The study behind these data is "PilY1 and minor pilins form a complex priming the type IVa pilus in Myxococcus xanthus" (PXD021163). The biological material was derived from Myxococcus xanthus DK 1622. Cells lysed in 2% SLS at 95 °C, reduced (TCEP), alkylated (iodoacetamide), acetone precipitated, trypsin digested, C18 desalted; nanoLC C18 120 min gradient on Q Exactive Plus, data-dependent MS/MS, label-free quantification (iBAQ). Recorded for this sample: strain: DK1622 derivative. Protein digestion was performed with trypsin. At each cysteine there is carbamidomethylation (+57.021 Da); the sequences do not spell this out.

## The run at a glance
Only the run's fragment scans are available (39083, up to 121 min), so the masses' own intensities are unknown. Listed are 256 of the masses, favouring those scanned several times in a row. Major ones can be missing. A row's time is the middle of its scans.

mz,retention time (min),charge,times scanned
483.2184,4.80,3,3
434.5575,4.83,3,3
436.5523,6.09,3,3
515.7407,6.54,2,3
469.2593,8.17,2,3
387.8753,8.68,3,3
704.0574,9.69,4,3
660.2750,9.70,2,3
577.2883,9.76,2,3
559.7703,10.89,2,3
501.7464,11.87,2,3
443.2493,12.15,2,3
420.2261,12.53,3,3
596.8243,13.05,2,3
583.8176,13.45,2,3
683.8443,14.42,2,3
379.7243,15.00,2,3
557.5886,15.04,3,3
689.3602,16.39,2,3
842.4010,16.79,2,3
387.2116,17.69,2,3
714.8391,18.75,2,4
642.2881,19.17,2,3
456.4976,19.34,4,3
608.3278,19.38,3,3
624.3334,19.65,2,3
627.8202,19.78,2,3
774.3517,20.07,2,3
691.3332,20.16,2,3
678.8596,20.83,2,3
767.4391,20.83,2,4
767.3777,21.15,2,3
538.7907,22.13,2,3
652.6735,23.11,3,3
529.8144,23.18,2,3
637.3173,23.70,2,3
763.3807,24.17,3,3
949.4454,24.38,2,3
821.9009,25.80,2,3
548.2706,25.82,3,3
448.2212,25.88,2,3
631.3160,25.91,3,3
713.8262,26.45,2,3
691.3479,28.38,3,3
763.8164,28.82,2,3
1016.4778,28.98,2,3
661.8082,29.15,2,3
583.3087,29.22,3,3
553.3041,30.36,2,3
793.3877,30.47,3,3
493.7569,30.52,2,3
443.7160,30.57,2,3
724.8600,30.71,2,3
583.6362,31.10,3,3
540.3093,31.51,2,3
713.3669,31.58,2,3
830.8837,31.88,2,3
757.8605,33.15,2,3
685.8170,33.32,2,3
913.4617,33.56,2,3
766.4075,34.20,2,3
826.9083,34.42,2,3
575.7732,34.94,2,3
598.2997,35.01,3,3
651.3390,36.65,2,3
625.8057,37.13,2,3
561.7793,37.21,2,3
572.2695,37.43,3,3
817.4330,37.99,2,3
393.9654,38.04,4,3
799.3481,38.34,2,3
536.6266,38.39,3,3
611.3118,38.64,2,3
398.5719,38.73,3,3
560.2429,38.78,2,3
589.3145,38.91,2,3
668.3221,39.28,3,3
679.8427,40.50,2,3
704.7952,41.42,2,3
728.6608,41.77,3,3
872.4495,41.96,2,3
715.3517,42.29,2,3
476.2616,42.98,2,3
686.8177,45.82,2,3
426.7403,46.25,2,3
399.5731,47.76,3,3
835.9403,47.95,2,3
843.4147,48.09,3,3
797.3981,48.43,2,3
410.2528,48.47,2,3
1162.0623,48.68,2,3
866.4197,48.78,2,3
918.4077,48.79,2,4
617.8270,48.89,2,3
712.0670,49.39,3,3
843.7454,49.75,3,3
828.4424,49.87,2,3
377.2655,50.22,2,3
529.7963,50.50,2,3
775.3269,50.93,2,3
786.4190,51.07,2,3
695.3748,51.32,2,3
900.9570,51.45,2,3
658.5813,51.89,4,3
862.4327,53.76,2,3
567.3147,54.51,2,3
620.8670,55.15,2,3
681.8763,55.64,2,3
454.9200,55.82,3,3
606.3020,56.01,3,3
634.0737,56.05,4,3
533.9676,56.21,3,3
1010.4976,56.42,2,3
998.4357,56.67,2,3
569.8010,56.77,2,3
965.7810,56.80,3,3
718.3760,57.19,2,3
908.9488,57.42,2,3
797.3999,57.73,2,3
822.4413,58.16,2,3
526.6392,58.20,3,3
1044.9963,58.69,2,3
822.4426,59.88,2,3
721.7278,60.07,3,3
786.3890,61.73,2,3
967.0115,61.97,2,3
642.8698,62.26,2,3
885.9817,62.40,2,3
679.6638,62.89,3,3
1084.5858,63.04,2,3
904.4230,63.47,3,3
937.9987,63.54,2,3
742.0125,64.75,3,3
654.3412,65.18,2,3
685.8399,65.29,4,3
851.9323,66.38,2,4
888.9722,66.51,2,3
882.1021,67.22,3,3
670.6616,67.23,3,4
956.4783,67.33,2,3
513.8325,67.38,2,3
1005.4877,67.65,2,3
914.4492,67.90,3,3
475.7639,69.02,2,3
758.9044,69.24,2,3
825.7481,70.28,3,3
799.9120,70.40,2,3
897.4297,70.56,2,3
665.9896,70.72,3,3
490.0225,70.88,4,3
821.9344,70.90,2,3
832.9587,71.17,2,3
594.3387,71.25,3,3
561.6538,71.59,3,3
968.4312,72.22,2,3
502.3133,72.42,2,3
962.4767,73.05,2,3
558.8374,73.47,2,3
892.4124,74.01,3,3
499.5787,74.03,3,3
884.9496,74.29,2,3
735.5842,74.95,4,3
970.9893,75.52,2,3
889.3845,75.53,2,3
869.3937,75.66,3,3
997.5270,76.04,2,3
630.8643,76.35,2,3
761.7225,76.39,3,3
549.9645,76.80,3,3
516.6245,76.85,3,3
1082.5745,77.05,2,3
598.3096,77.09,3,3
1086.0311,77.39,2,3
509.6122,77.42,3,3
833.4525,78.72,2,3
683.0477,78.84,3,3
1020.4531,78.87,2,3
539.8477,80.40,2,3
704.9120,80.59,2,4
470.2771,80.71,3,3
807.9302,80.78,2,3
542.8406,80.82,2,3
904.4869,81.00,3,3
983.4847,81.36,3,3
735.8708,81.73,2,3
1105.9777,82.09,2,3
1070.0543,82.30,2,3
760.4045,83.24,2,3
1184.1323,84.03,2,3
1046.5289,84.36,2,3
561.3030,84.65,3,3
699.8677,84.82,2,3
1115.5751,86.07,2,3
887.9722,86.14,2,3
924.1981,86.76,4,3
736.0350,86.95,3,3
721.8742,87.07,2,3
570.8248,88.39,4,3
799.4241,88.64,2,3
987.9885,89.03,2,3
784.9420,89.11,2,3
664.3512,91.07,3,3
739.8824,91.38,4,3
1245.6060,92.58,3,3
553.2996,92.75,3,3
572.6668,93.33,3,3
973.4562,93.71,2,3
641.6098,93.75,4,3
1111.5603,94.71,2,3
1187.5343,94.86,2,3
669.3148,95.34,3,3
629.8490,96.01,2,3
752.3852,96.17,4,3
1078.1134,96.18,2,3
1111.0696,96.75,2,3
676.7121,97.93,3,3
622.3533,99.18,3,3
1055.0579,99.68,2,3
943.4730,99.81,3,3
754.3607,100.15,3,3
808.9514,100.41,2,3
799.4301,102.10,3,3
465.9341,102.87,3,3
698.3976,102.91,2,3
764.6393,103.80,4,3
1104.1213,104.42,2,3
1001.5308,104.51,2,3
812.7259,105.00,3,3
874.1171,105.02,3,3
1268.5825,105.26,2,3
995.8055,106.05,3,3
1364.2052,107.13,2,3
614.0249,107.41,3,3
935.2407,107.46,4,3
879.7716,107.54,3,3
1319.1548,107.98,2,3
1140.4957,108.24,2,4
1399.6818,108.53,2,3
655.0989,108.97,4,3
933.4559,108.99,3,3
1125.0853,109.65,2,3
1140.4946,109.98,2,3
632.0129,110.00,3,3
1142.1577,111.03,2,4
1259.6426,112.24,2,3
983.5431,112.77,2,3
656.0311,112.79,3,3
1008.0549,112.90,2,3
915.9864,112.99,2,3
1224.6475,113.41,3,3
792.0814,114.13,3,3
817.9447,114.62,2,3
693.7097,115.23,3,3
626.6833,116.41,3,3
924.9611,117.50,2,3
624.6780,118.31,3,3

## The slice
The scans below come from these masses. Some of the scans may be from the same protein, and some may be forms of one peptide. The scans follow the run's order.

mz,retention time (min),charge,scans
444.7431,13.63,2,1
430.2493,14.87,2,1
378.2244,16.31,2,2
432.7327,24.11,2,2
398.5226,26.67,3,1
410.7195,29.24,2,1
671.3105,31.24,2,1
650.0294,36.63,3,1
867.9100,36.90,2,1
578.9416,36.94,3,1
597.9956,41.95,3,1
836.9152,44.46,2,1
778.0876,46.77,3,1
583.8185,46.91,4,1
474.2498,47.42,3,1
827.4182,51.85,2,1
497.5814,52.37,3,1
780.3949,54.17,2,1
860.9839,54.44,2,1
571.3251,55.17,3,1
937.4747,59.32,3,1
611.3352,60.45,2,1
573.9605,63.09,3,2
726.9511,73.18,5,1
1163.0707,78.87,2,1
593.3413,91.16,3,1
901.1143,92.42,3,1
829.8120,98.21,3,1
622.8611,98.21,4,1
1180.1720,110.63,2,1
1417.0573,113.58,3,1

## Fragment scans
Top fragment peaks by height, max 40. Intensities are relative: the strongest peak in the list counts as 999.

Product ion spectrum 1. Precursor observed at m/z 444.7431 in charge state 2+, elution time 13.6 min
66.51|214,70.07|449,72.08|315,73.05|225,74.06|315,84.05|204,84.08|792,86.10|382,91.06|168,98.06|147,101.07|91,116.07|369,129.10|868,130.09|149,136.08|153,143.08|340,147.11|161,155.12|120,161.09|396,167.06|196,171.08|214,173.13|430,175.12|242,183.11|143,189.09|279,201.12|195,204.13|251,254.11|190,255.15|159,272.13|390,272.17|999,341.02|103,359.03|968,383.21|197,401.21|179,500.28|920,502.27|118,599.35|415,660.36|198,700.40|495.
Sequence: STTVVEPR (0.99)
Protein: Valine--tRNA ligase (valS, Q1D3Z2)
Fragment ions: 70.07 imm(P); 72.08 imm(V); 74.06 imm(T); 84.05 imm(E-H2O); 161.09 a2; 171.08 b2-H2O; 173.13 int. TV-CO; 175.12 y1; 183.11 int. TV-H2O; 189.09 b2; 201.12 int. TV; 255.15 y2-NH3; 272.13 b3-H2O; 272.17 y2; 401.21 y3; 500.28 y4; 599.35 y5; 700.40 y6

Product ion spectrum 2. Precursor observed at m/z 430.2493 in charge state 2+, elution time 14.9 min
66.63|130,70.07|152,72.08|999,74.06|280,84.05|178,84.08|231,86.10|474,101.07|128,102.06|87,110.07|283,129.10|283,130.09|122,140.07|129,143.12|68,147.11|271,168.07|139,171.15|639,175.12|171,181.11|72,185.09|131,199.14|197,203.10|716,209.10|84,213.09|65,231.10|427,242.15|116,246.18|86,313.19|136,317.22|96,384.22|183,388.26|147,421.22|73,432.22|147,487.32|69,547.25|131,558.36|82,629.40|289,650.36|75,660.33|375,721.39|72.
Sequence: TEAAVAAVK (0.99)
Protein: Oxidoreductase, short chain dehydrogenase/reductase family (MXAN_0865, Q1DDZ7)
Fragment ions: 72.08 imm(V); 74.06 a1; 84.05 imm(E-H2O); 84.08 imm(K-NH3); 102.06 imm(E); 129.10 y1-H2O; 130.09 y1-NH3; 147.11 y1; 203.10 a2; 213.09 b2-H2O; 231.10 b2; 242.15 int. AAV; 246.18 y2; 313.19 int. AAVA; 317.22 y3; 388.26 y4; 487.32 y5; 558.36 y6; 629.40 y7

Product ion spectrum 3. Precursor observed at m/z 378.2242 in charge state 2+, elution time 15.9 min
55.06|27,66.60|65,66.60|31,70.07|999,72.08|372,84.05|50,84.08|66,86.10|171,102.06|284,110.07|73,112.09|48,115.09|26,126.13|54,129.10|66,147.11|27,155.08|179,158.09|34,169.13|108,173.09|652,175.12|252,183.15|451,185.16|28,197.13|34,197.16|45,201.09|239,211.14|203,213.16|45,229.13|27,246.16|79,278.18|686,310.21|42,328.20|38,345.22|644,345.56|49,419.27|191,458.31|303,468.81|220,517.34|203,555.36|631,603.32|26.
Sequence: AEPIVAR (0.99)
Protein: Valine--tRNA ligase (valS, Q1D3Z2)
Fragment ions: 70.07 imm(P); 72.08 imm(V); 84.05 imm(E-H2O); 86.10 imm(L/I); 102.06 imm(E); 112.09 imm(R-NH3); 158.09 y1-NH3; 173.09 a2; 175.12 y1; 183.15 int. PI-CO; 185.16 int. IV-CO; 201.09 b2; 211.14 int. PI; 213.16 int. IV; 229.13 y2-NH3; 246.16 y2; 278.18 y5²⁺; 310.21 int. PIV; 328.20 y3-NH3; 345.22 y3; 458.31 y4; 555.36 y5

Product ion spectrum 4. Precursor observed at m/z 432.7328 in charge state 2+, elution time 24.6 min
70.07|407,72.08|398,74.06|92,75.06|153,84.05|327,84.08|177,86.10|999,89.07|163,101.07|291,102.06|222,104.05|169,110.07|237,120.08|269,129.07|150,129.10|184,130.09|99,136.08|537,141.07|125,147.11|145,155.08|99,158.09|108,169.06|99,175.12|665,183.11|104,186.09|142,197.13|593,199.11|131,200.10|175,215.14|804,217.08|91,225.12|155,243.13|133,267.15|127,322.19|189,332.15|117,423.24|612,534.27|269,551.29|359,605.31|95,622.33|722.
Sequence: ELAQTFR (0.99)
Protein: Oxidoreductase, short chain dehydrogenase/reductase family (MXAN_0865, Q1DDZ7)
Fragment ions: 74.06 imm(T); 84.05 imm(E-H2O); 86.10 imm(L/I); 101.07 imm(Q); 102.06 a1; 120.08 imm(F); 158.09 y1-NH3; 175.12 y1; 200.10 int. AQ; 215.14 a2; 225.12 b2-H2O; 243.13 b2; 267.15 y4-H2O²⁺; 322.19 y2; 423.24 y3; 534.27 y4-NH3; 551.29 y4; 605.31 y5-NH3; 622.33 y5

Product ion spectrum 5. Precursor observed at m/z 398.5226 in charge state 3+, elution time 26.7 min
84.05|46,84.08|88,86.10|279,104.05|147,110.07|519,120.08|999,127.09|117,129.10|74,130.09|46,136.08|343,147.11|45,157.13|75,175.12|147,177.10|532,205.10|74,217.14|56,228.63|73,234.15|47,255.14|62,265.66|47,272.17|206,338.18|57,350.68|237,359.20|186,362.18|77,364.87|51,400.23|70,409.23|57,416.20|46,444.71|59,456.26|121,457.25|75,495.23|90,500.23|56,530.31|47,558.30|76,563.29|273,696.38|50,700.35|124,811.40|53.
Sequence: GFTGMHYQPR (0.99)
Protein: Lipoprotein signal peptidase (lspA, Q1DFD0)
Fragment ions: 84.05 imm(Q-NH3); 104.05 imm(M); 110.07 imm(H); 120.08 imm(F); 136.08 imm(Y); 175.12 y1; 177.10 a2; 205.10 b2; 255.14 y2-NH3; 272.17 y2; 350.68 y5²⁺; 400.23 y3; 416.20 y6²⁺; 444.71 y7²⁺; 495.23 y8²⁺; 563.29 y4; 700.35 y5

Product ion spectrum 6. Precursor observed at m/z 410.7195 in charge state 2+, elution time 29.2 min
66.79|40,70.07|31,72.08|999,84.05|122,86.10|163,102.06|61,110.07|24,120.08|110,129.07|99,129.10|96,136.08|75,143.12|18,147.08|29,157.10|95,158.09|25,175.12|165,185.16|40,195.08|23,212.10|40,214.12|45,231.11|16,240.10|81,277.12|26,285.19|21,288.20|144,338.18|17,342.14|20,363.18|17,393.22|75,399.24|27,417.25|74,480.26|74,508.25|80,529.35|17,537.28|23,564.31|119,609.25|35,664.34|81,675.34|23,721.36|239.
Sequence: VGGVDFAR (0.99)
Protein: Valine--tRNA ligase (valS, Q1D3Z2)
Fragment ions: 72.08 imm(V); 120.08 imm(F); 129.10 a2; 157.10 b2; 158.09 y1-NH3; 175.12 y1; 214.12 b3; 393.22 y3; 508.25 y4; 664.34 y6; 721.36 y7

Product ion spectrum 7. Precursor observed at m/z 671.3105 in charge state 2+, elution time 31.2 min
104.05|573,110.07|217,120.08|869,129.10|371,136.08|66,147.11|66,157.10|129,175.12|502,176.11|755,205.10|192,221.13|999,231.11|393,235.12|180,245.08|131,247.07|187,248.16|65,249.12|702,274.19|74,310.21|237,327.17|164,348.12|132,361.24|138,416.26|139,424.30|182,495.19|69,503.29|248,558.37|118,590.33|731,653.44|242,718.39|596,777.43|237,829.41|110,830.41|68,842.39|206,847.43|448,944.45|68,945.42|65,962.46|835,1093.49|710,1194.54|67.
Sequence: FTMDEQSSAAVR (0.99)
Protein: Valine--tRNA ligase (valS, Q1D3Z2)
Fragment ions: 104.05 imm(M); 120.08 imm(F); 175.12 y1; 221.13 a2; 231.11 b2-H2O; 245.08 int. DE; 247.07 int. MD; 249.12 b2; 274.19 y2; 348.12 int. TMD; 416.26 y4; 495.19 b4; 503.29 y5; 590.33 y6; 718.39 y7; 829.41 y8-H2O; 830.41 y8-NH3; 847.43 y8; 944.45 y9-H2O; 945.42 y9-NH3; 962.46 y9; 1093.49 y10; 1194.54 y11

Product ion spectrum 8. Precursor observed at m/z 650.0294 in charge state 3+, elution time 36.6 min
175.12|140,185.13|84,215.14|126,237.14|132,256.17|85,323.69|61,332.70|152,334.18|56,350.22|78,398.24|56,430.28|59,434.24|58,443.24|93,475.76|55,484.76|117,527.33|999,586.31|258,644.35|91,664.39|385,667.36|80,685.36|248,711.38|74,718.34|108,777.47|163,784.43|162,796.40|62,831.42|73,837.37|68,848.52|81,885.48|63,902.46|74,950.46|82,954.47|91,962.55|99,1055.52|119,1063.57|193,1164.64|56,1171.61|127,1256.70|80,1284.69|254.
Sequence: RLEGTQVTTNALHPGVVR (0.99)
Protein: Oxidoreductase, short chain dehydrogenase/reductase family (MXAN_0865, Q1DDZ7)
Fragment ions: 175.12 y1; 185.13 int. AL; 256.17 int. GVV; 332.70 y6²⁺; 334.18 b6-H2O²⁺; 430.28 y4; 434.24 b8-H2O²⁺; 443.24 b8²⁺; 484.76 b9-H2O²⁺; 527.33 y5; 586.31 b11²⁺; 644.35 precursor-NH3³⁺; 664.39 y6; 685.36 b6; 711.38 b13²⁺; 777.47 y7; 784.43 b7; 848.52 y8; 885.48 b8; 962.55 y9; 1164.64 y11; 1171.61 b11; 1256.70 a12; 1284.69 b12

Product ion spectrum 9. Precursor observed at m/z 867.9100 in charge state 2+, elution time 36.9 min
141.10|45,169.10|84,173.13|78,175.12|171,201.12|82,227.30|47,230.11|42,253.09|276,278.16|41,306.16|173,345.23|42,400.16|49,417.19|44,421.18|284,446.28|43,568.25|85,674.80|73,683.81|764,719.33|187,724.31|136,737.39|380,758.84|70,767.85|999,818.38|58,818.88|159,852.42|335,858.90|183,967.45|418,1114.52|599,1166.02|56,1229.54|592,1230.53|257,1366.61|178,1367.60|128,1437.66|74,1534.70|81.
Sequence: VTPAHDFN(+0.98)DYQTGLR (0.99)
Protein: Valine--tRNA ligase (valS, Q1D3Z2)
Fragment ions: 141.10 int. PA-CO; 169.10 int. PA; 173.13 a2; 175.12 y1; 201.12 b2; 230.11 int. QT; 253.09 int. HD; 306.16 int. PAH; 345.23 y3; 421.18 int. PAHD; 446.28 y4; 568.25 int. PAHDF; 674.80 y11-H2O²⁺; 683.81 y11²⁺; 719.33 y12²⁺; 724.31 b13²⁺; 737.39 y6; 758.84 y13-H2O²⁺; 767.85 y13²⁺; 818.38 y14²⁺; 852.42 y7; 858.90 precursor-H2O²⁺; 967.45 y8; 1114.52 y9; 1229.54 y10; 1366.61 y11; 1437.66 y12; 1534.70 y13

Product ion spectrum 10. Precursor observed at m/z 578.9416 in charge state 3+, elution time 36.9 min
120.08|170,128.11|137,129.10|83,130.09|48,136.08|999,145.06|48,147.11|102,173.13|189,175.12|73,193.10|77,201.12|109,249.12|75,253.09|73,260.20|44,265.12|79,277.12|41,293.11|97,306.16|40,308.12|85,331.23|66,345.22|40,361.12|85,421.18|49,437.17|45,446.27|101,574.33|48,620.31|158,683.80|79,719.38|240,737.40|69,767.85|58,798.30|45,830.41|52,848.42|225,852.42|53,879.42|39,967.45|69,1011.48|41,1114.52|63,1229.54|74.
The same neutral mass as scan 9, in a different charge state and at about the same time. Shared peaks include that scan's y4, y6, y7, y8, y9, y10, y11²⁺ and y13²⁺.
Sequence: VTPAHDFN(+0.98)DYQTGLR (0.99)
Protein: Valine--tRNA ligase (valS, Q1D3Z2)
Fragment ions: 120.08 imm(F); 136.08 imm(Y); 173.13 a2; 175.12 y1; 201.12 b2; 253.09 int. HD; 306.16 int. PAH; 345.22 y3; 421.18 int. PAHD; 446.27 y4; 574.33 y5; 683.80 y11²⁺; 719.38 y6-H2O; 737.40 y6; 767.85 y13²⁺; 852.42 y7; 967.45 y8; 1114.52 y9; 1229.54 y10

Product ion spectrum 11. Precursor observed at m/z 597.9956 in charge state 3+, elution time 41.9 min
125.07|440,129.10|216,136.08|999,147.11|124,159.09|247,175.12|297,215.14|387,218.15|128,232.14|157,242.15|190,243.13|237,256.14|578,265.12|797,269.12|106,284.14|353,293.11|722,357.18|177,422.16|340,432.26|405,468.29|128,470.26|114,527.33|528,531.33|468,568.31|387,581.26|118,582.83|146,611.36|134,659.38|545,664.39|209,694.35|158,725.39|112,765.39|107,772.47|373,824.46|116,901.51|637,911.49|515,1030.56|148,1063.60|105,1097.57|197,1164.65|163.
Compared with scan 8, the neutral mass is about 156.10 Da lighter. Recurring here: scan 8's y1, y5, y6 and y11.
Sequence: LEGTQVTTNALHPGVVR (0.90)
Protein: Oxidoreductase, short chain dehydrogenase/reductase family (MXAN_0865, Q1DDZ7)
Fragment ions: 175.12 y1; 215.14 a2; 243.13 b2; 527.33 y5; 582.83 y11²⁺; 664.39 y6; 1063.60 y10; 1164.65 y11

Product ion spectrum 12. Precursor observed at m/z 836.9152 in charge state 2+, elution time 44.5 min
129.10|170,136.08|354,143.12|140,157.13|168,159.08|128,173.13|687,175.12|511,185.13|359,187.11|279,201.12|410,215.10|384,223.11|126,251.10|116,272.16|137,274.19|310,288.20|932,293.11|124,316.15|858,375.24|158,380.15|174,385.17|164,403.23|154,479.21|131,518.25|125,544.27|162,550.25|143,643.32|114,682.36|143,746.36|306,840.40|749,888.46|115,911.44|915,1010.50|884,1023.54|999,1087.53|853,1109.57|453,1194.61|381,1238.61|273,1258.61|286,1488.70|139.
Sequence: ALSYEVVAGQHDDLR (0.99)
Protein: Chaperone protein DnaK (MXAN_3016, Q1D7Z8)
Fragment ions: 136.08 imm(Y); 157.13 a2; 173.13 int. LS-CO; 175.12 y1; 185.13 b2; 201.12 int. LS; 223.11 int. SY-CO; 251.10 int. SY; 272.16 b3; 288.20 y2; 293.11 int. YE; 380.15 int. SYE; 403.23 y3; 479.21 int. SYEV; 518.25 y4; 840.40 y7; 911.44 y8; 1010.50 y9; 1109.57 y10; 1238.61 y11; 1488.70 y13

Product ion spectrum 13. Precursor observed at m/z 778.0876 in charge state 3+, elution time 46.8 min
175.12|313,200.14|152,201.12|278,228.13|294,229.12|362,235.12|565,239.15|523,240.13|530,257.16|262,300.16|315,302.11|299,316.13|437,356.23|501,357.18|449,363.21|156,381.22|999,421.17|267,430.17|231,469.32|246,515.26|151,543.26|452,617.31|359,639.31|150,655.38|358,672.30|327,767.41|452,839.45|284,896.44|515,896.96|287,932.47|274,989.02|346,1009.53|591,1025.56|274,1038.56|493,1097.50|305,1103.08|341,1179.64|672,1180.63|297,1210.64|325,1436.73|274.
Sequence: KQVLADLQEQGLLEKEEPHK (0.99)
Protein: Valine--tRNA ligase (valS, Q1D3Z2)
Fragment ions: 200.14 int. QV-CO; 201.12 int. DL-CO; 228.13 int. QV; 229.12 int. DL; 235.12 int. PH; 239.15 b2-H2O; 240.13 b2-NH3; 257.16 b2; 300.16 int. LAD; 356.23 b3; 357.18 int. DLQ; 363.21 y3-H2O; 381.22 y3; 469.32 b4; 639.31 y5; 655.38 b6; 767.41 y6; 839.45 y14²⁺; 896.44 y7; 896.96 y15²⁺; 932.47 y16²⁺; 989.02 y17²⁺; 1009.53 y8; 1025.56 b9; 1038.56 y18²⁺; 1179.64 y10; 1210.64 b11; 1436.73 y12

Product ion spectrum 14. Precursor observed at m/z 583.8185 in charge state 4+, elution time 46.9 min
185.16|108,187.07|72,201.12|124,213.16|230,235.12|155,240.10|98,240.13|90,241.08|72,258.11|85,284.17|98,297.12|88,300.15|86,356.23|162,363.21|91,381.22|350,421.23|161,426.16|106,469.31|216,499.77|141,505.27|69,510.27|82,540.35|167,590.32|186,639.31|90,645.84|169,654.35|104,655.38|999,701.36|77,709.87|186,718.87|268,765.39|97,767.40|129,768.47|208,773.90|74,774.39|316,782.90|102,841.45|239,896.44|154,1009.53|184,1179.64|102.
The same neutral mass as scan 13, at another charge and at about the same time. Shared peaks include that scan's b4, b6, y3, y5, y6, y7, y8 and y10.
Sequence: KQVLADLQEQGLLEKEEPHK (0.99)
Protein: Valine--tRNA ligase (valS, Q1D3Z2)
Fragment ions: 185.16 int. VL-CO; 187.07 int. AD; 213.16 int. VL; 235.12 int. PH; 240.10 int. QE-H2O; 240.13 b2-NH3; 258.11 int. QE; 284.17 y2; 300.15 int. LAD; 356.23 b3; 363.21 y3-H2O; 381.22 y3; 469.31 b4; 505.27 y8²⁺; 510.27 y4; 540.35 b5; 590.32 y10²⁺; 639.31 y5; 645.84 y11-NH3²⁺; 654.35 y11²⁺; 655.38 b6; 709.87 y12-H2O²⁺; 718.87 y12²⁺; 767.40 y6; 768.47 b7; 773.90 y13-H2O²⁺; 774.39 y13-NH3²⁺; 782.90 y13²⁺; 896.44 y7; 1009.53 y8; 1179.64 y10

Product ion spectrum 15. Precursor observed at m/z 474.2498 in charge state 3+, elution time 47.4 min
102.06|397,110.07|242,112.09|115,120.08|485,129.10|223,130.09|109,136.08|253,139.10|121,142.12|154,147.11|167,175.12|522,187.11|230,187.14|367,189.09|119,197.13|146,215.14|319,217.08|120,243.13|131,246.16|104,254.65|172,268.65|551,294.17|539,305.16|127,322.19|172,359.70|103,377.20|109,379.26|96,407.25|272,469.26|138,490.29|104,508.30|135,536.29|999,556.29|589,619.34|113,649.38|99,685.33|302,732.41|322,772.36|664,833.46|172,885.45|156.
Sequence: RHIEISESFFR (0.99)
Protein: Lipoprotein signal peptidase (lspA, Q1DFD0)
Fragment ions: 102.06 imm(E); 110.07 imm(H); 112.09 imm(R-NH3); 120.08 imm(F); 175.12 y1; 189.09 int. SE-CO; 215.14 int. IE-CO; 217.08 int. SE; 243.13 int. IE; 268.65 b4²⁺; 294.17 b2; 305.16 y2-NH3; 322.19 y2; 359.70 b6-H2O²⁺; 379.26 a3; 407.25 b3; 508.30 a4; 536.29 b4; 556.29 y4; 649.38 b5; 685.33 y5; 772.36 y6; 885.45 y7

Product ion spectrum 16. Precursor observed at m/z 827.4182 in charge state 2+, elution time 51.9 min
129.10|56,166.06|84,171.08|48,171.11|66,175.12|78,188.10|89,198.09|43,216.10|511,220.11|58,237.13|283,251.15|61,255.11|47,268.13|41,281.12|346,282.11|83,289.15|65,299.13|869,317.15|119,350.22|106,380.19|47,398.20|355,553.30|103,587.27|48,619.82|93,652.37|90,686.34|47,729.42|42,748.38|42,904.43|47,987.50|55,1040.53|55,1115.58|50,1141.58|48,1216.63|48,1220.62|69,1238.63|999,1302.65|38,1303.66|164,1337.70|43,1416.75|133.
Sequence: NTTVPTSATEVFATSK (0.90)
Protein: Chaperone protein DnaK (MXAN_3016, Q1D7Z8)
Fragment ions: 129.10 y1-H2O; 188.10 a2; 198.09 b2-H2O; 216.10 b2; 289.15 a3; 299.13 b3-H2O; 317.15 b3; 398.20 b4-H2O; 553.30 y5; 587.27 int. PTSATE; 619.82 y12²⁺; 652.37 y6; 1040.53 y10; 1141.58 y11; 1220.62 y12-H2O; 1238.63 y12; 1337.70 y13

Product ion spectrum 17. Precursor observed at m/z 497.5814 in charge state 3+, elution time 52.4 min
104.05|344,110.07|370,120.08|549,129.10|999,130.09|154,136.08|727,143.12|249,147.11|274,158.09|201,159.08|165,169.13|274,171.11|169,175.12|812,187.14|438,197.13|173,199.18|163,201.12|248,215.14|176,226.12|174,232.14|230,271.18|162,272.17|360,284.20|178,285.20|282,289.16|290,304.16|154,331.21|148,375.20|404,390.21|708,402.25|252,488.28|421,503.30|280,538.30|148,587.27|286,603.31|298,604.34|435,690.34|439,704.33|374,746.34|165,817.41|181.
Sequence: DKLDDLTSDLAER (0.99)
Protein: Chaperone protein DnaK (MXAN_3016, Q1D7Z8)
Fragment ions: 158.09 y1-NH3; 175.12 y1; 226.12 b2-H2O; 304.16 y2; 375.20 y3; 488.28 y4; 587.27 b5; 603.31 y5; 690.34 y6

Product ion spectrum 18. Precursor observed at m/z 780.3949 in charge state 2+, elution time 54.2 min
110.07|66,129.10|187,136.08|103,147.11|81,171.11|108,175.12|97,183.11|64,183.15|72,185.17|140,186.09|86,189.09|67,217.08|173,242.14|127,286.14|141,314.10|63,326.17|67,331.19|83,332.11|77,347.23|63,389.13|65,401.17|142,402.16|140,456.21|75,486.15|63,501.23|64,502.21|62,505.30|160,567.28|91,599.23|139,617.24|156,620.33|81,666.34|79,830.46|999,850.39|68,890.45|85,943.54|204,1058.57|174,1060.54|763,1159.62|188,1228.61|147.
Sequence: LGDDTDLPLDSATVK (0.99)
Protein: Valine--tRNA ligase (valS, Q1D3Z2)
Fragment ions: 129.10 y1-H2O; 147.11 y1; 171.11 b2; 189.09 int. DT-CO; 217.08 int. DT; 286.14 b3; 314.10 int. DDT-H2O; 326.17 int. DLP; 332.11 int. DDT; 347.23 y3; 389.13 int. GDDT; 401.17 b4; 502.21 b5; 505.30 y5; 599.23 b6-H2O; 617.24 b6; 620.33 y6; 830.46 y8; 943.54 y9; 1058.57 y10; 1159.62 y11

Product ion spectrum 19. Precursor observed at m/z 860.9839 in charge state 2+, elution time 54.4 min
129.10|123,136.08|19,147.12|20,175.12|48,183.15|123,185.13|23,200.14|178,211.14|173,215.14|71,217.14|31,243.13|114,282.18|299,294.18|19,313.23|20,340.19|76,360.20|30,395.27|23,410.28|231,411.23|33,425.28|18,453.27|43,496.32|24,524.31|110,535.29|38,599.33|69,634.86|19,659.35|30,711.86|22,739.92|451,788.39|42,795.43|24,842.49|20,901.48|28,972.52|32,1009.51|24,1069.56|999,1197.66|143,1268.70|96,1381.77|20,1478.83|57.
Sequence: IEPLAKPAIEAVEQGR (0.99)
Protein: Valine--tRNA ligase (valS, Q1D3Z2)
Fragment ions: 175.12 y1; 183.15 int. PL-CO; 200.14 int. AK; 211.14 int. PL; 215.14 a2; 243.13 b2; 282.18 int. PLA; 340.19 b3; 360.20 y3; 410.28 int. PLAK; 411.23 int. EPLA; 425.28 a4; 453.27 b4; 524.31 b5; 535.29 y10²⁺; 599.33 y11²⁺; 634.86 y12²⁺; 659.35 y6; 739.92 y14²⁺; 788.39 y7; 795.43 y15-H2O²⁺; 901.48 y8; 972.52 y9; 1069.56 y10; 1197.66 y11; 1268.70 y12; 1381.77 y13; 1478.83 y14

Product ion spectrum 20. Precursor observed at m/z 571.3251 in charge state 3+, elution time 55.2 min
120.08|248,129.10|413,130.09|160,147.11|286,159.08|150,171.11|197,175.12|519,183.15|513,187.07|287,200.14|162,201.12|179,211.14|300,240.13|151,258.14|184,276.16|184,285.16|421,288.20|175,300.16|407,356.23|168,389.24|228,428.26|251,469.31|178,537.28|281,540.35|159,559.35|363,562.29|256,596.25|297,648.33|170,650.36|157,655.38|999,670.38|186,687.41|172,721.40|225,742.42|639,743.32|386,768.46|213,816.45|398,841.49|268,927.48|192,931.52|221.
Against scan 13, this peptide measures about 620.29 Da lighter. The peaks in common include scan 13's b3, b4 and b6. Shifted by that mass: scan 13's y7 to 276.16 (y2 here), y8 to 389.24 (y3 here), y10 to 559.35 (y5 here), y12 to 816.45 (y7 here).
Sequence: KQVLADLQEQGLLEK (0.99)
Protein: Valine--tRNA ligase (valS, Q1D3Z2)
Fragment ions: 120.08 b2-H2O²⁺; 129.10 y1-H2O; 130.09 y1-NH3; 147.11 y1; 240.13 b2-NH3; 258.14 y2-H2O; 276.16 y2; 300.16 int. LAD; 356.23 b3; 389.24 y3; 469.31 b4; 540.35 b5; 559.35 y5; 655.38 b6; 670.38 y6-NH3; 687.41 y6; 768.46 b7; 816.45 y7; 927.48 y8-NH3

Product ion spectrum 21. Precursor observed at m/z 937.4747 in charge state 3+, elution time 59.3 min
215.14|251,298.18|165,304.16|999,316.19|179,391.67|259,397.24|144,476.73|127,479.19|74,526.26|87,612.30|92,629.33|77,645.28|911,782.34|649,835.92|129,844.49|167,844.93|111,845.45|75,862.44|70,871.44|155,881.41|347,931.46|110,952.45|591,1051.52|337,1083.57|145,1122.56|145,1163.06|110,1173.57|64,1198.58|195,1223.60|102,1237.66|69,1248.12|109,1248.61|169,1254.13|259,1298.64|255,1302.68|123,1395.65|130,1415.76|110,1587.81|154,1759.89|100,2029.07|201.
Sequence: TLTVATTRPETMLGDTAVAVHPEDER (0.99)
Protein: Valine--tRNA ligase (valS, Q1D3Z2)
Fragment ions: 215.14 b2; 298.18 b3-H2O; 304.16 y2; 316.19 b3; 391.67 y6²⁺; 397.24 b4-H2O; 476.73 y8²⁺; 479.19 int. HPED; 526.26 y9²⁺; 612.30 y11²⁺; 645.28 y5; 782.34 y6; 835.92 b16-H2O²⁺; 844.49 b8; 844.93 b16²⁺; 871.44 b17-H2O²⁺; 881.41 y7; 952.45 y8; 1051.52 y9; 1083.57 b21²⁺; 1122.56 y10; 1163.06 y21²⁺; 1198.58 y22²⁺; 1223.60 y11; 1248.12 y23²⁺; 1254.13 b24²⁺; 1298.64 y24²⁺; 1302.68 b12; 1395.65 y13; 1415.76 b13; 1587.81 b15; 1759.89 b17; 2029.07 b20

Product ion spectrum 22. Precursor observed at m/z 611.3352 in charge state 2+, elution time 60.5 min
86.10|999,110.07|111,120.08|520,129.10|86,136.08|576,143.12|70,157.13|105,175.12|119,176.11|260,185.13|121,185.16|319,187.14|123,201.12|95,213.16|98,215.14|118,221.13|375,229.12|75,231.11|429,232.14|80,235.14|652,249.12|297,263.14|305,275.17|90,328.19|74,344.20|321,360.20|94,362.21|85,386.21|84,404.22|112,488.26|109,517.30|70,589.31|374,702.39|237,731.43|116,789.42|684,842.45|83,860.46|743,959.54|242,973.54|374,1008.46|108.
Sequence: FTLASLTQQGR (0.99)
Protein: Valine--tRNA ligase (valS, Q1D3Z2)
Fragment ions: 86.10 imm(L/I); 120.08 imm(F); 157.13 int. LA-CO; 175.12 y1; 185.13 int. LA; 187.14 int. TL-CO; 201.12 int. SL; 215.14 int. TL; 221.13 a2; 231.11 b2-H2O; 232.14 y2; 249.12 b2; 344.20 b3-H2O; 360.20 y3; 362.21 b3; 386.21 y7-H2O²⁺; 488.26 y4; 589.31 y5; 702.39 y6; 789.42 y7; 842.45 y8-H2O; 860.46 y8; 973.54 y9

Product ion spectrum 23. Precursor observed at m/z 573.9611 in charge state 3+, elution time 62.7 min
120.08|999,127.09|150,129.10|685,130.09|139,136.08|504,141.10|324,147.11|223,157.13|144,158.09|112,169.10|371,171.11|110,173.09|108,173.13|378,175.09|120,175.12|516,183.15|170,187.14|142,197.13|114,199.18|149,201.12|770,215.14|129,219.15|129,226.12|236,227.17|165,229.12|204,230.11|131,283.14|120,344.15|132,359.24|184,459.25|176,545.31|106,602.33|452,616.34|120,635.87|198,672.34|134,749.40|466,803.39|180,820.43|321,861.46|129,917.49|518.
Sequence: NKFPQGMPAFGADALR (0.99)
Protein: Valine--tRNA ligase (valS, Q1D3Z2)
Fragment ions: 120.08 imm(F); 141.10 int. PA-CO; 158.09 y1-NH3; 169.10 int. PA; 175.12 y1; 226.12 b2-NH3; 283.14 int. PQG; 359.24 y3; 459.25 y9²⁺; 545.31 y5; 602.33 y6; 672.34 b6; 749.40 y7; 803.39 b7; 820.43 y8; 917.49 y9

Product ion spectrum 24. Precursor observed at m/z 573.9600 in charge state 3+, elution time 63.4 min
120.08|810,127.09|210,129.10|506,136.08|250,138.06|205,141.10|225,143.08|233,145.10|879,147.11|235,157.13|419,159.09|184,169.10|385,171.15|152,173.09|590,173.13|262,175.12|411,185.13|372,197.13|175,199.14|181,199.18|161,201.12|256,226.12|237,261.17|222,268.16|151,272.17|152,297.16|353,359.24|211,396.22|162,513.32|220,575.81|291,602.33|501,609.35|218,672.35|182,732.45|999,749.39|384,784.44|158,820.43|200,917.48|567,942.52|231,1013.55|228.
The same precursor as scan 23. The peaks in common include scan 23's b6, y1, y3, y6, y7, y8 and y9.
Sequence: NKFPQGMPAFGADALR (0.90)
Protein: Valine--tRNA ligase (valS, Q1D3Z2)
Fragment ions: 120.08 imm(F); 175.12 y1; 226.12 b2-NH3; 359.24 y3; 602.33 y6; 672.35 b6; 749.39 y7; 820.43 y8; 917.48 y9

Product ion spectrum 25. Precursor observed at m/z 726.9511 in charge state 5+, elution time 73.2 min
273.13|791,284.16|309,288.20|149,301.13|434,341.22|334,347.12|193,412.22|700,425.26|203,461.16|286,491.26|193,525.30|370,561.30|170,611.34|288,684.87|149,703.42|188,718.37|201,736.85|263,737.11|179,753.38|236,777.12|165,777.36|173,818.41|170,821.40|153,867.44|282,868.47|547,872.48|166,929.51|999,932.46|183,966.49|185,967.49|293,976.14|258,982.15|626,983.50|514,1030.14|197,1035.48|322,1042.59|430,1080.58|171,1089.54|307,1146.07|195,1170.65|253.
Sequence: LINWCPSCHTALSDLEVEHQEKN(+0.98)GSIWHIR (0.90)
Protein: Valine--tRNA ligase (valS, Q1D3Z2)
Fragment ions: 288.20 y2; 341.22 b3; 425.26 y3; 461.16 int. NWC; 611.34 y4; 684.87 y11²⁺; 753.38 y12²⁺; 867.44 y14²⁺; 868.47 y7; 966.49 y8-NH3; 982.15 y25³⁺; 983.50 y8; 1035.48 y26³⁺; 1089.54 y18²⁺; 1146.07 y19²⁺

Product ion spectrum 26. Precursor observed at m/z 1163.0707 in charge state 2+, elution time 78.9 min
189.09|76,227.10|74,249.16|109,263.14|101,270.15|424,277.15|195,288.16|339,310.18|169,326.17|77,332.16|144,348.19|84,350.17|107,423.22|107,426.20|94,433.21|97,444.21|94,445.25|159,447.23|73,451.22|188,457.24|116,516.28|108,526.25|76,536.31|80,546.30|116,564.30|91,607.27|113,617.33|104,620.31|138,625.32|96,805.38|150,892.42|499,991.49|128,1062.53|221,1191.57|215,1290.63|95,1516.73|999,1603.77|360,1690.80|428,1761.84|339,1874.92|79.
Sequence: TSVYLASSPEVEAVSGQYFYK (0.99)
Protein: Oxidoreductase, short chain dehydrogenase/reductase family (MXAN_0865, Q1DDZ7)
Fragment ions: 189.09 b2; 227.10 int. PE; 249.16 int. YL-CO; 263.14 int. VY; 270.15 b3-H2O; 277.15 int. YL; 288.16 b3; 310.18 y2; 326.17 int. PEV; 332.16 int. SVY-H2O; 348.19 int. YLA; 350.17 int. SVY; 423.22 a4; 433.21 b4-H2O; 451.22 b4; 457.24 y3; 526.25 int. PEVEA; 536.31 a5; 546.30 b5-H2O; 564.30 b5; 617.33 b6-H2O; 620.31 y4; 625.32 int. PEVEAV; 805.38 y6; 892.42 y7; 991.49 y8; 1062.53 y9; 1191.57 y10; 1290.63 y11; 1516.73 y13; 1603.77 y14; 1690.80 y15; 1761.84 y16; 1874.92 y17

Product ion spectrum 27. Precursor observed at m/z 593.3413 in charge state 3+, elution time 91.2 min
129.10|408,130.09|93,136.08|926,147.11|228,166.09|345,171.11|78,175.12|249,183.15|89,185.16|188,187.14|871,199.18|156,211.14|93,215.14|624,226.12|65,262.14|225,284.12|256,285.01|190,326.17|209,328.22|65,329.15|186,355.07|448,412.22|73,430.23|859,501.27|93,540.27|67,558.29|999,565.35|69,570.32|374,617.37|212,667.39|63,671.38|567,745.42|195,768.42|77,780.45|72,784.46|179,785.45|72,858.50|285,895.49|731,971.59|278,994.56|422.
Sequence: KNVIDPLDVILGAPADK (0.99)
Protein: Valine--tRNA ligase (valS, Q1D3Z2)
Fragment ions: 129.10 y1-H2O; 130.09 y1-NH3; 147.11 y1; 171.11 int. LG; 183.15 int. PL-CO; 211.14 int. PL; 226.12 b2-NH3; 262.14 y2; 284.12 int. PAD; 326.17 int. IDP; 412.22 y4-H2O; 430.23 y4; 501.27 y5; 558.29 y6; 570.32 b5; 671.38 y7; 784.46 y8; 895.49 b8; 994.56 b9

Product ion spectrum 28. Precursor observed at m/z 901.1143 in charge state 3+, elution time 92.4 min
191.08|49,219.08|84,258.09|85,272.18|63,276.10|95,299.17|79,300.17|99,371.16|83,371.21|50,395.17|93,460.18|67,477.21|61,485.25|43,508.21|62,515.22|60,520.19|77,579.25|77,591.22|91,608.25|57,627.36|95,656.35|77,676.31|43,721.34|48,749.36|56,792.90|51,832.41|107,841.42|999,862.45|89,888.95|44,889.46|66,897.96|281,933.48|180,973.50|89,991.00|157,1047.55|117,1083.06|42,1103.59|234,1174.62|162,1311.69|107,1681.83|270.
Sequence: MSGFNALWLPGTDHAGIATQMVVER (0.99)
Protein: Valine--tRNA ligase (valS, Q1D3Z2)
Fragment ions: 191.08 a2; 219.08 b2; 258.09 b3-H2O; 272.18 int. LW-CO; 276.10 b3; 299.17 int. NAL; 300.17 int. LW; 371.16 int. PGTD; 371.21 int. ALW; 485.25 int. NALW; 508.21 int. PGTDH; 520.19 b5-NH3; 579.25 int. PGTDHA; 591.22 b6-NH3; 608.25 b6; 656.35 y12²⁺; 721.34 b7; 792.90 y15²⁺; 832.41 y16-H2O²⁺; 841.42 y16²⁺; 862.45 y7; 888.95 y17-H2O²⁺; 889.46 y17-H2O²⁺ iso1; 897.96 y17²⁺; 933.48 y8; 991.00 y18²⁺; 1047.55 y19²⁺; 1083.06 y20²⁺; 1103.59 y10; 1174.62 y11; 1311.69 y12; 1681.83 y16

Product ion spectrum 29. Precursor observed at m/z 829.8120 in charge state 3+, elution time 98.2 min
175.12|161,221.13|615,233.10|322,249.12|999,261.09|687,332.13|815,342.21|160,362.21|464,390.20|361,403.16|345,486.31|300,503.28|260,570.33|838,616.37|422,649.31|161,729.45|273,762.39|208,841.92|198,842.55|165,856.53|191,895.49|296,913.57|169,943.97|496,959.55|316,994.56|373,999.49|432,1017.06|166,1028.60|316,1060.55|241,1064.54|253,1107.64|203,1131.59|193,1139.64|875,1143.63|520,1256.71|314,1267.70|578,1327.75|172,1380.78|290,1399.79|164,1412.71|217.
Compared with scan 27, this peptide measures about 709.41 Da heavier. The peaks in common include that scan's b5, b8 and b9. Moved by the same mass: scan 27's y1 to 856.53 (y7 here), y4 to 1139.64 (y10 here), y6 to 1267.70 (y12 here), y7 to 1380.78 (y13 here).
Sequence: KNVIDPLDVILGAPADKLEPTLR (0.99)
Protein: Valine--tRNA ligase (valS, Q1D3Z2)
Fragment ions: 175.12 y1; 342.21 b3; 486.31 y4; 570.33 b5; 856.53 y7; 895.49 b8; 959.55 y18²⁺; 994.56 b9; 1017.06 y19²⁺; 1107.64 b10; 1139.64 y10; 1267.70 y12; 1380.78 y13

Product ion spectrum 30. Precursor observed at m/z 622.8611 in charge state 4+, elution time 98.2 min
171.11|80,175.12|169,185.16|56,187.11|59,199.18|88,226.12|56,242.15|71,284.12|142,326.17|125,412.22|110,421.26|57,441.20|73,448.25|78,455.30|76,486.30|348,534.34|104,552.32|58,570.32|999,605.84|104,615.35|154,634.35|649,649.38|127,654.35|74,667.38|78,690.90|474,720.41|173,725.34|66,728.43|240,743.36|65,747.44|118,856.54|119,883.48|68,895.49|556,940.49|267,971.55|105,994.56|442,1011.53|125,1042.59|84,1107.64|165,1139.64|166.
Sequence: KNVIDPLDVILGAPADKLEPTLR via the M+1 peak (0.99)
Protein: Valine--tRNA ligase (valS, Q1D3Z2)
Fragment ions: 171.11 int. LG; 175.12 y1; 226.12 b2-NH3; 242.15 int. LGA; 284.12 int. PAD; 326.17 int. IDP; 412.22 int. PADK; 441.20 int. DPLD; 448.25 b8²⁺; 455.30 b4; 486.30 y4; 552.32 b5-H2O; 570.32 b5; 605.84 y11²⁺; 615.35 y5; 634.35 y12²⁺; 654.35 int. PADKLE; 667.38 b6; 690.90 y13²⁺; 728.43 y6; 747.44 y14²⁺; 895.49 b8; 971.55 y8; 994.56 b9; 1042.59 y9; 1107.64 b10; 1139.64 y10

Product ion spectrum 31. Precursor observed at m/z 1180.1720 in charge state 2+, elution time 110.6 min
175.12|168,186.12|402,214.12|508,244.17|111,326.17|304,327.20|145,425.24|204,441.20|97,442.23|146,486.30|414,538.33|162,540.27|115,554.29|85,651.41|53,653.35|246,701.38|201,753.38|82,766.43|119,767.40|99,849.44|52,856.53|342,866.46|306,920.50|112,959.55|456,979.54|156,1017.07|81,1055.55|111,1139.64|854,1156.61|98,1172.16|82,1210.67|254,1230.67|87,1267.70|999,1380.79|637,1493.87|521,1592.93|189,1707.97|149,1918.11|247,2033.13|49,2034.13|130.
Relative to scan 29, the neutral mass is about 128.08 Da lighter. Shared peaks include that scan's y1, y4, y7, y10, y12, y13, y18²⁺ and y19²⁺. Moved by the same mass: that scan's b5 to 442.23 (b4 here), b9 to 866.46 (b8 here), b10 to 979.54 (b9 here).
Sequence: NVIDPLDVILGAPADKLEPTLR (0.99)
Protein: Valine--tRNA ligase (valS, Q1D3Z2)
Fragment ions: 175.12 y1; 186.12 a2; 214.12 b2; 326.17 int. IDP; 327.20 b3; 425.24 int. VIDP; 441.20 int. DPLD; 442.23 b4; 486.30 y4; 538.33 int. PLDVI; 651.41 int. PLDVIL; 849.44 b8-NH3; 856.53 y7; 866.46 b8; 959.55 y18²⁺; 979.54 b9; 1017.07 y19²⁺; 1139.64 y10; 1210.67 y11; 1267.70 y12; 1380.79 y13; 1493.87 y14; 1592.93 y15; 1707.97 y16; 1918.11 y18; 2033.13 y19

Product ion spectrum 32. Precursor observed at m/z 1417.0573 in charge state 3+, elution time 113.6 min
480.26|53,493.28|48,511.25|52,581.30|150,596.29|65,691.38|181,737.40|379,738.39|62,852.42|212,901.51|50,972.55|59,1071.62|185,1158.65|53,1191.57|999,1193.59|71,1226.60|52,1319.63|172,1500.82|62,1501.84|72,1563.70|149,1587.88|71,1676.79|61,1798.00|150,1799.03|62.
Sequence: none found

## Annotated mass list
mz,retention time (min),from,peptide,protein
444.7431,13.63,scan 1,STTVVEPR,valS
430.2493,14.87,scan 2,TEAAVAAVK,"Oxidoreductase, short chain dehydrogenase/reductase family (Q1DDZ7)"
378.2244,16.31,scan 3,AEPIVAR,valS
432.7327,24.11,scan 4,ELAQTFR,"Oxidoreductase, short chain dehydrogenase/reductase family (Q1DDZ7)"
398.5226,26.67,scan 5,GFTGMHYQPR,lspA
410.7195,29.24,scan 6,VGGVDFAR,valS
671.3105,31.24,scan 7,FTMDEQSSAAVR,valS
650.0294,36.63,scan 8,RLEGTQVTTNALHPGVVR,"Oxidoreductase, short chain dehydrogenase/reductase family (Q1DDZ7)"
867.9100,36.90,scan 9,VTPAHDFN(+0.98)DYQTGLR,valS
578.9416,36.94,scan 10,VTPAHDFN(+0.98)DYQTGLR,valS
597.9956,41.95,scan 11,LEGTQVTTNALHPGVVR,"Oxidoreductase, short chain dehydrogenase/reductase family (Q1DDZ7)"
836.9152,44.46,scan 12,ALSYEVVAGQHDDLR,Chaperone protein DnaK (Q1D7Z8)
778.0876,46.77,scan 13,KQVLADLQEQGLLEKEEPHK,valS
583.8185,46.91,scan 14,KQVLADLQEQGLLEKEEPHK,valS
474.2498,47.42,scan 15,RHIEISESFFR,lspA
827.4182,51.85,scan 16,NTTVPTSATEVFATSK,Chaperone protein DnaK (Q1D7Z8)
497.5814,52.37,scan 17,DKLDDLTSDLAER,Chaperone protein DnaK (Q1D7Z8)
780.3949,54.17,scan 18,LGDDTDLPLDSATVK,valS
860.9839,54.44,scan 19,IEPLAKPAIEAVEQGR,valS
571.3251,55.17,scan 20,KQVLADLQEQGLLEK,valS
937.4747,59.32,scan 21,TLTVATTRPETMLGDTAVAVHPEDER,valS
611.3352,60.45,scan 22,FTLASLTQQGR,valS
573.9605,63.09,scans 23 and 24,NKFPQGMPAFGADALR,valS
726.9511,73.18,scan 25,LINWCPSCHTALSDLEVEHQEKN(+0.98)GSIWHIR,valS
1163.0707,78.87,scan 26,TSVYLASSPEVEAVSGQYFYK,"Oxidoreductase, short chain dehydrogenase/reductase family (Q1DDZ7)"
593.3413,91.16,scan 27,KNVIDPLDVILGAPADK,valS
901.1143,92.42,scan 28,MSGFNALWLPGTDHAGIATQMVVER,valS
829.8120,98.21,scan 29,KNVIDPLDVILGAPADKLEPTLR,valS
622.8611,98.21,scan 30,KNVIDPLDVILGAPADKLEPTLR via the M+1 peak,valS
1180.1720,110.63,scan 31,NVIDPLDVILGAPADKLEPTLR,valS
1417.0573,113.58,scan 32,not assigned,-

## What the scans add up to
- Scans 1, 3, 6, 7, 9, 10, 13, 14, 18, 19, 20, 21, 22, 23, 24, 25, 27, 28, 29, 30 and 31: 17 peptides of Valine--tRNA ligase (valS, Q1D3Z2). These scans cover residues 74-98, 149-160, 178-207, 216-241, 279-293, 325-344, 353-360, 369-384, 430-459 and 561-610 of its 1306 residues.
- Scans 2, 4, 8, 11 and 26: 5 peptides of Oxidoreductase, short chain dehydrogenase/reductase family (MXAN_0865, Q1DDZ7). These scans cover residues 40-48, 71-77, 181-198 and 229-249 of its 280 residues.
- Scans 5 and 15: 2 peptides of Lipoprotein signal peptidase (lspA, Q1DFD0). These scans cover residues 55-75 of its 202 residues.
- Scans 12, 16 and 17: 3 peptides of Chaperone protein DnaK (MXAN_3016, Q1D7Z8). These scans cover residues 91-105, 303-315 and 415-430 of its 613 residues.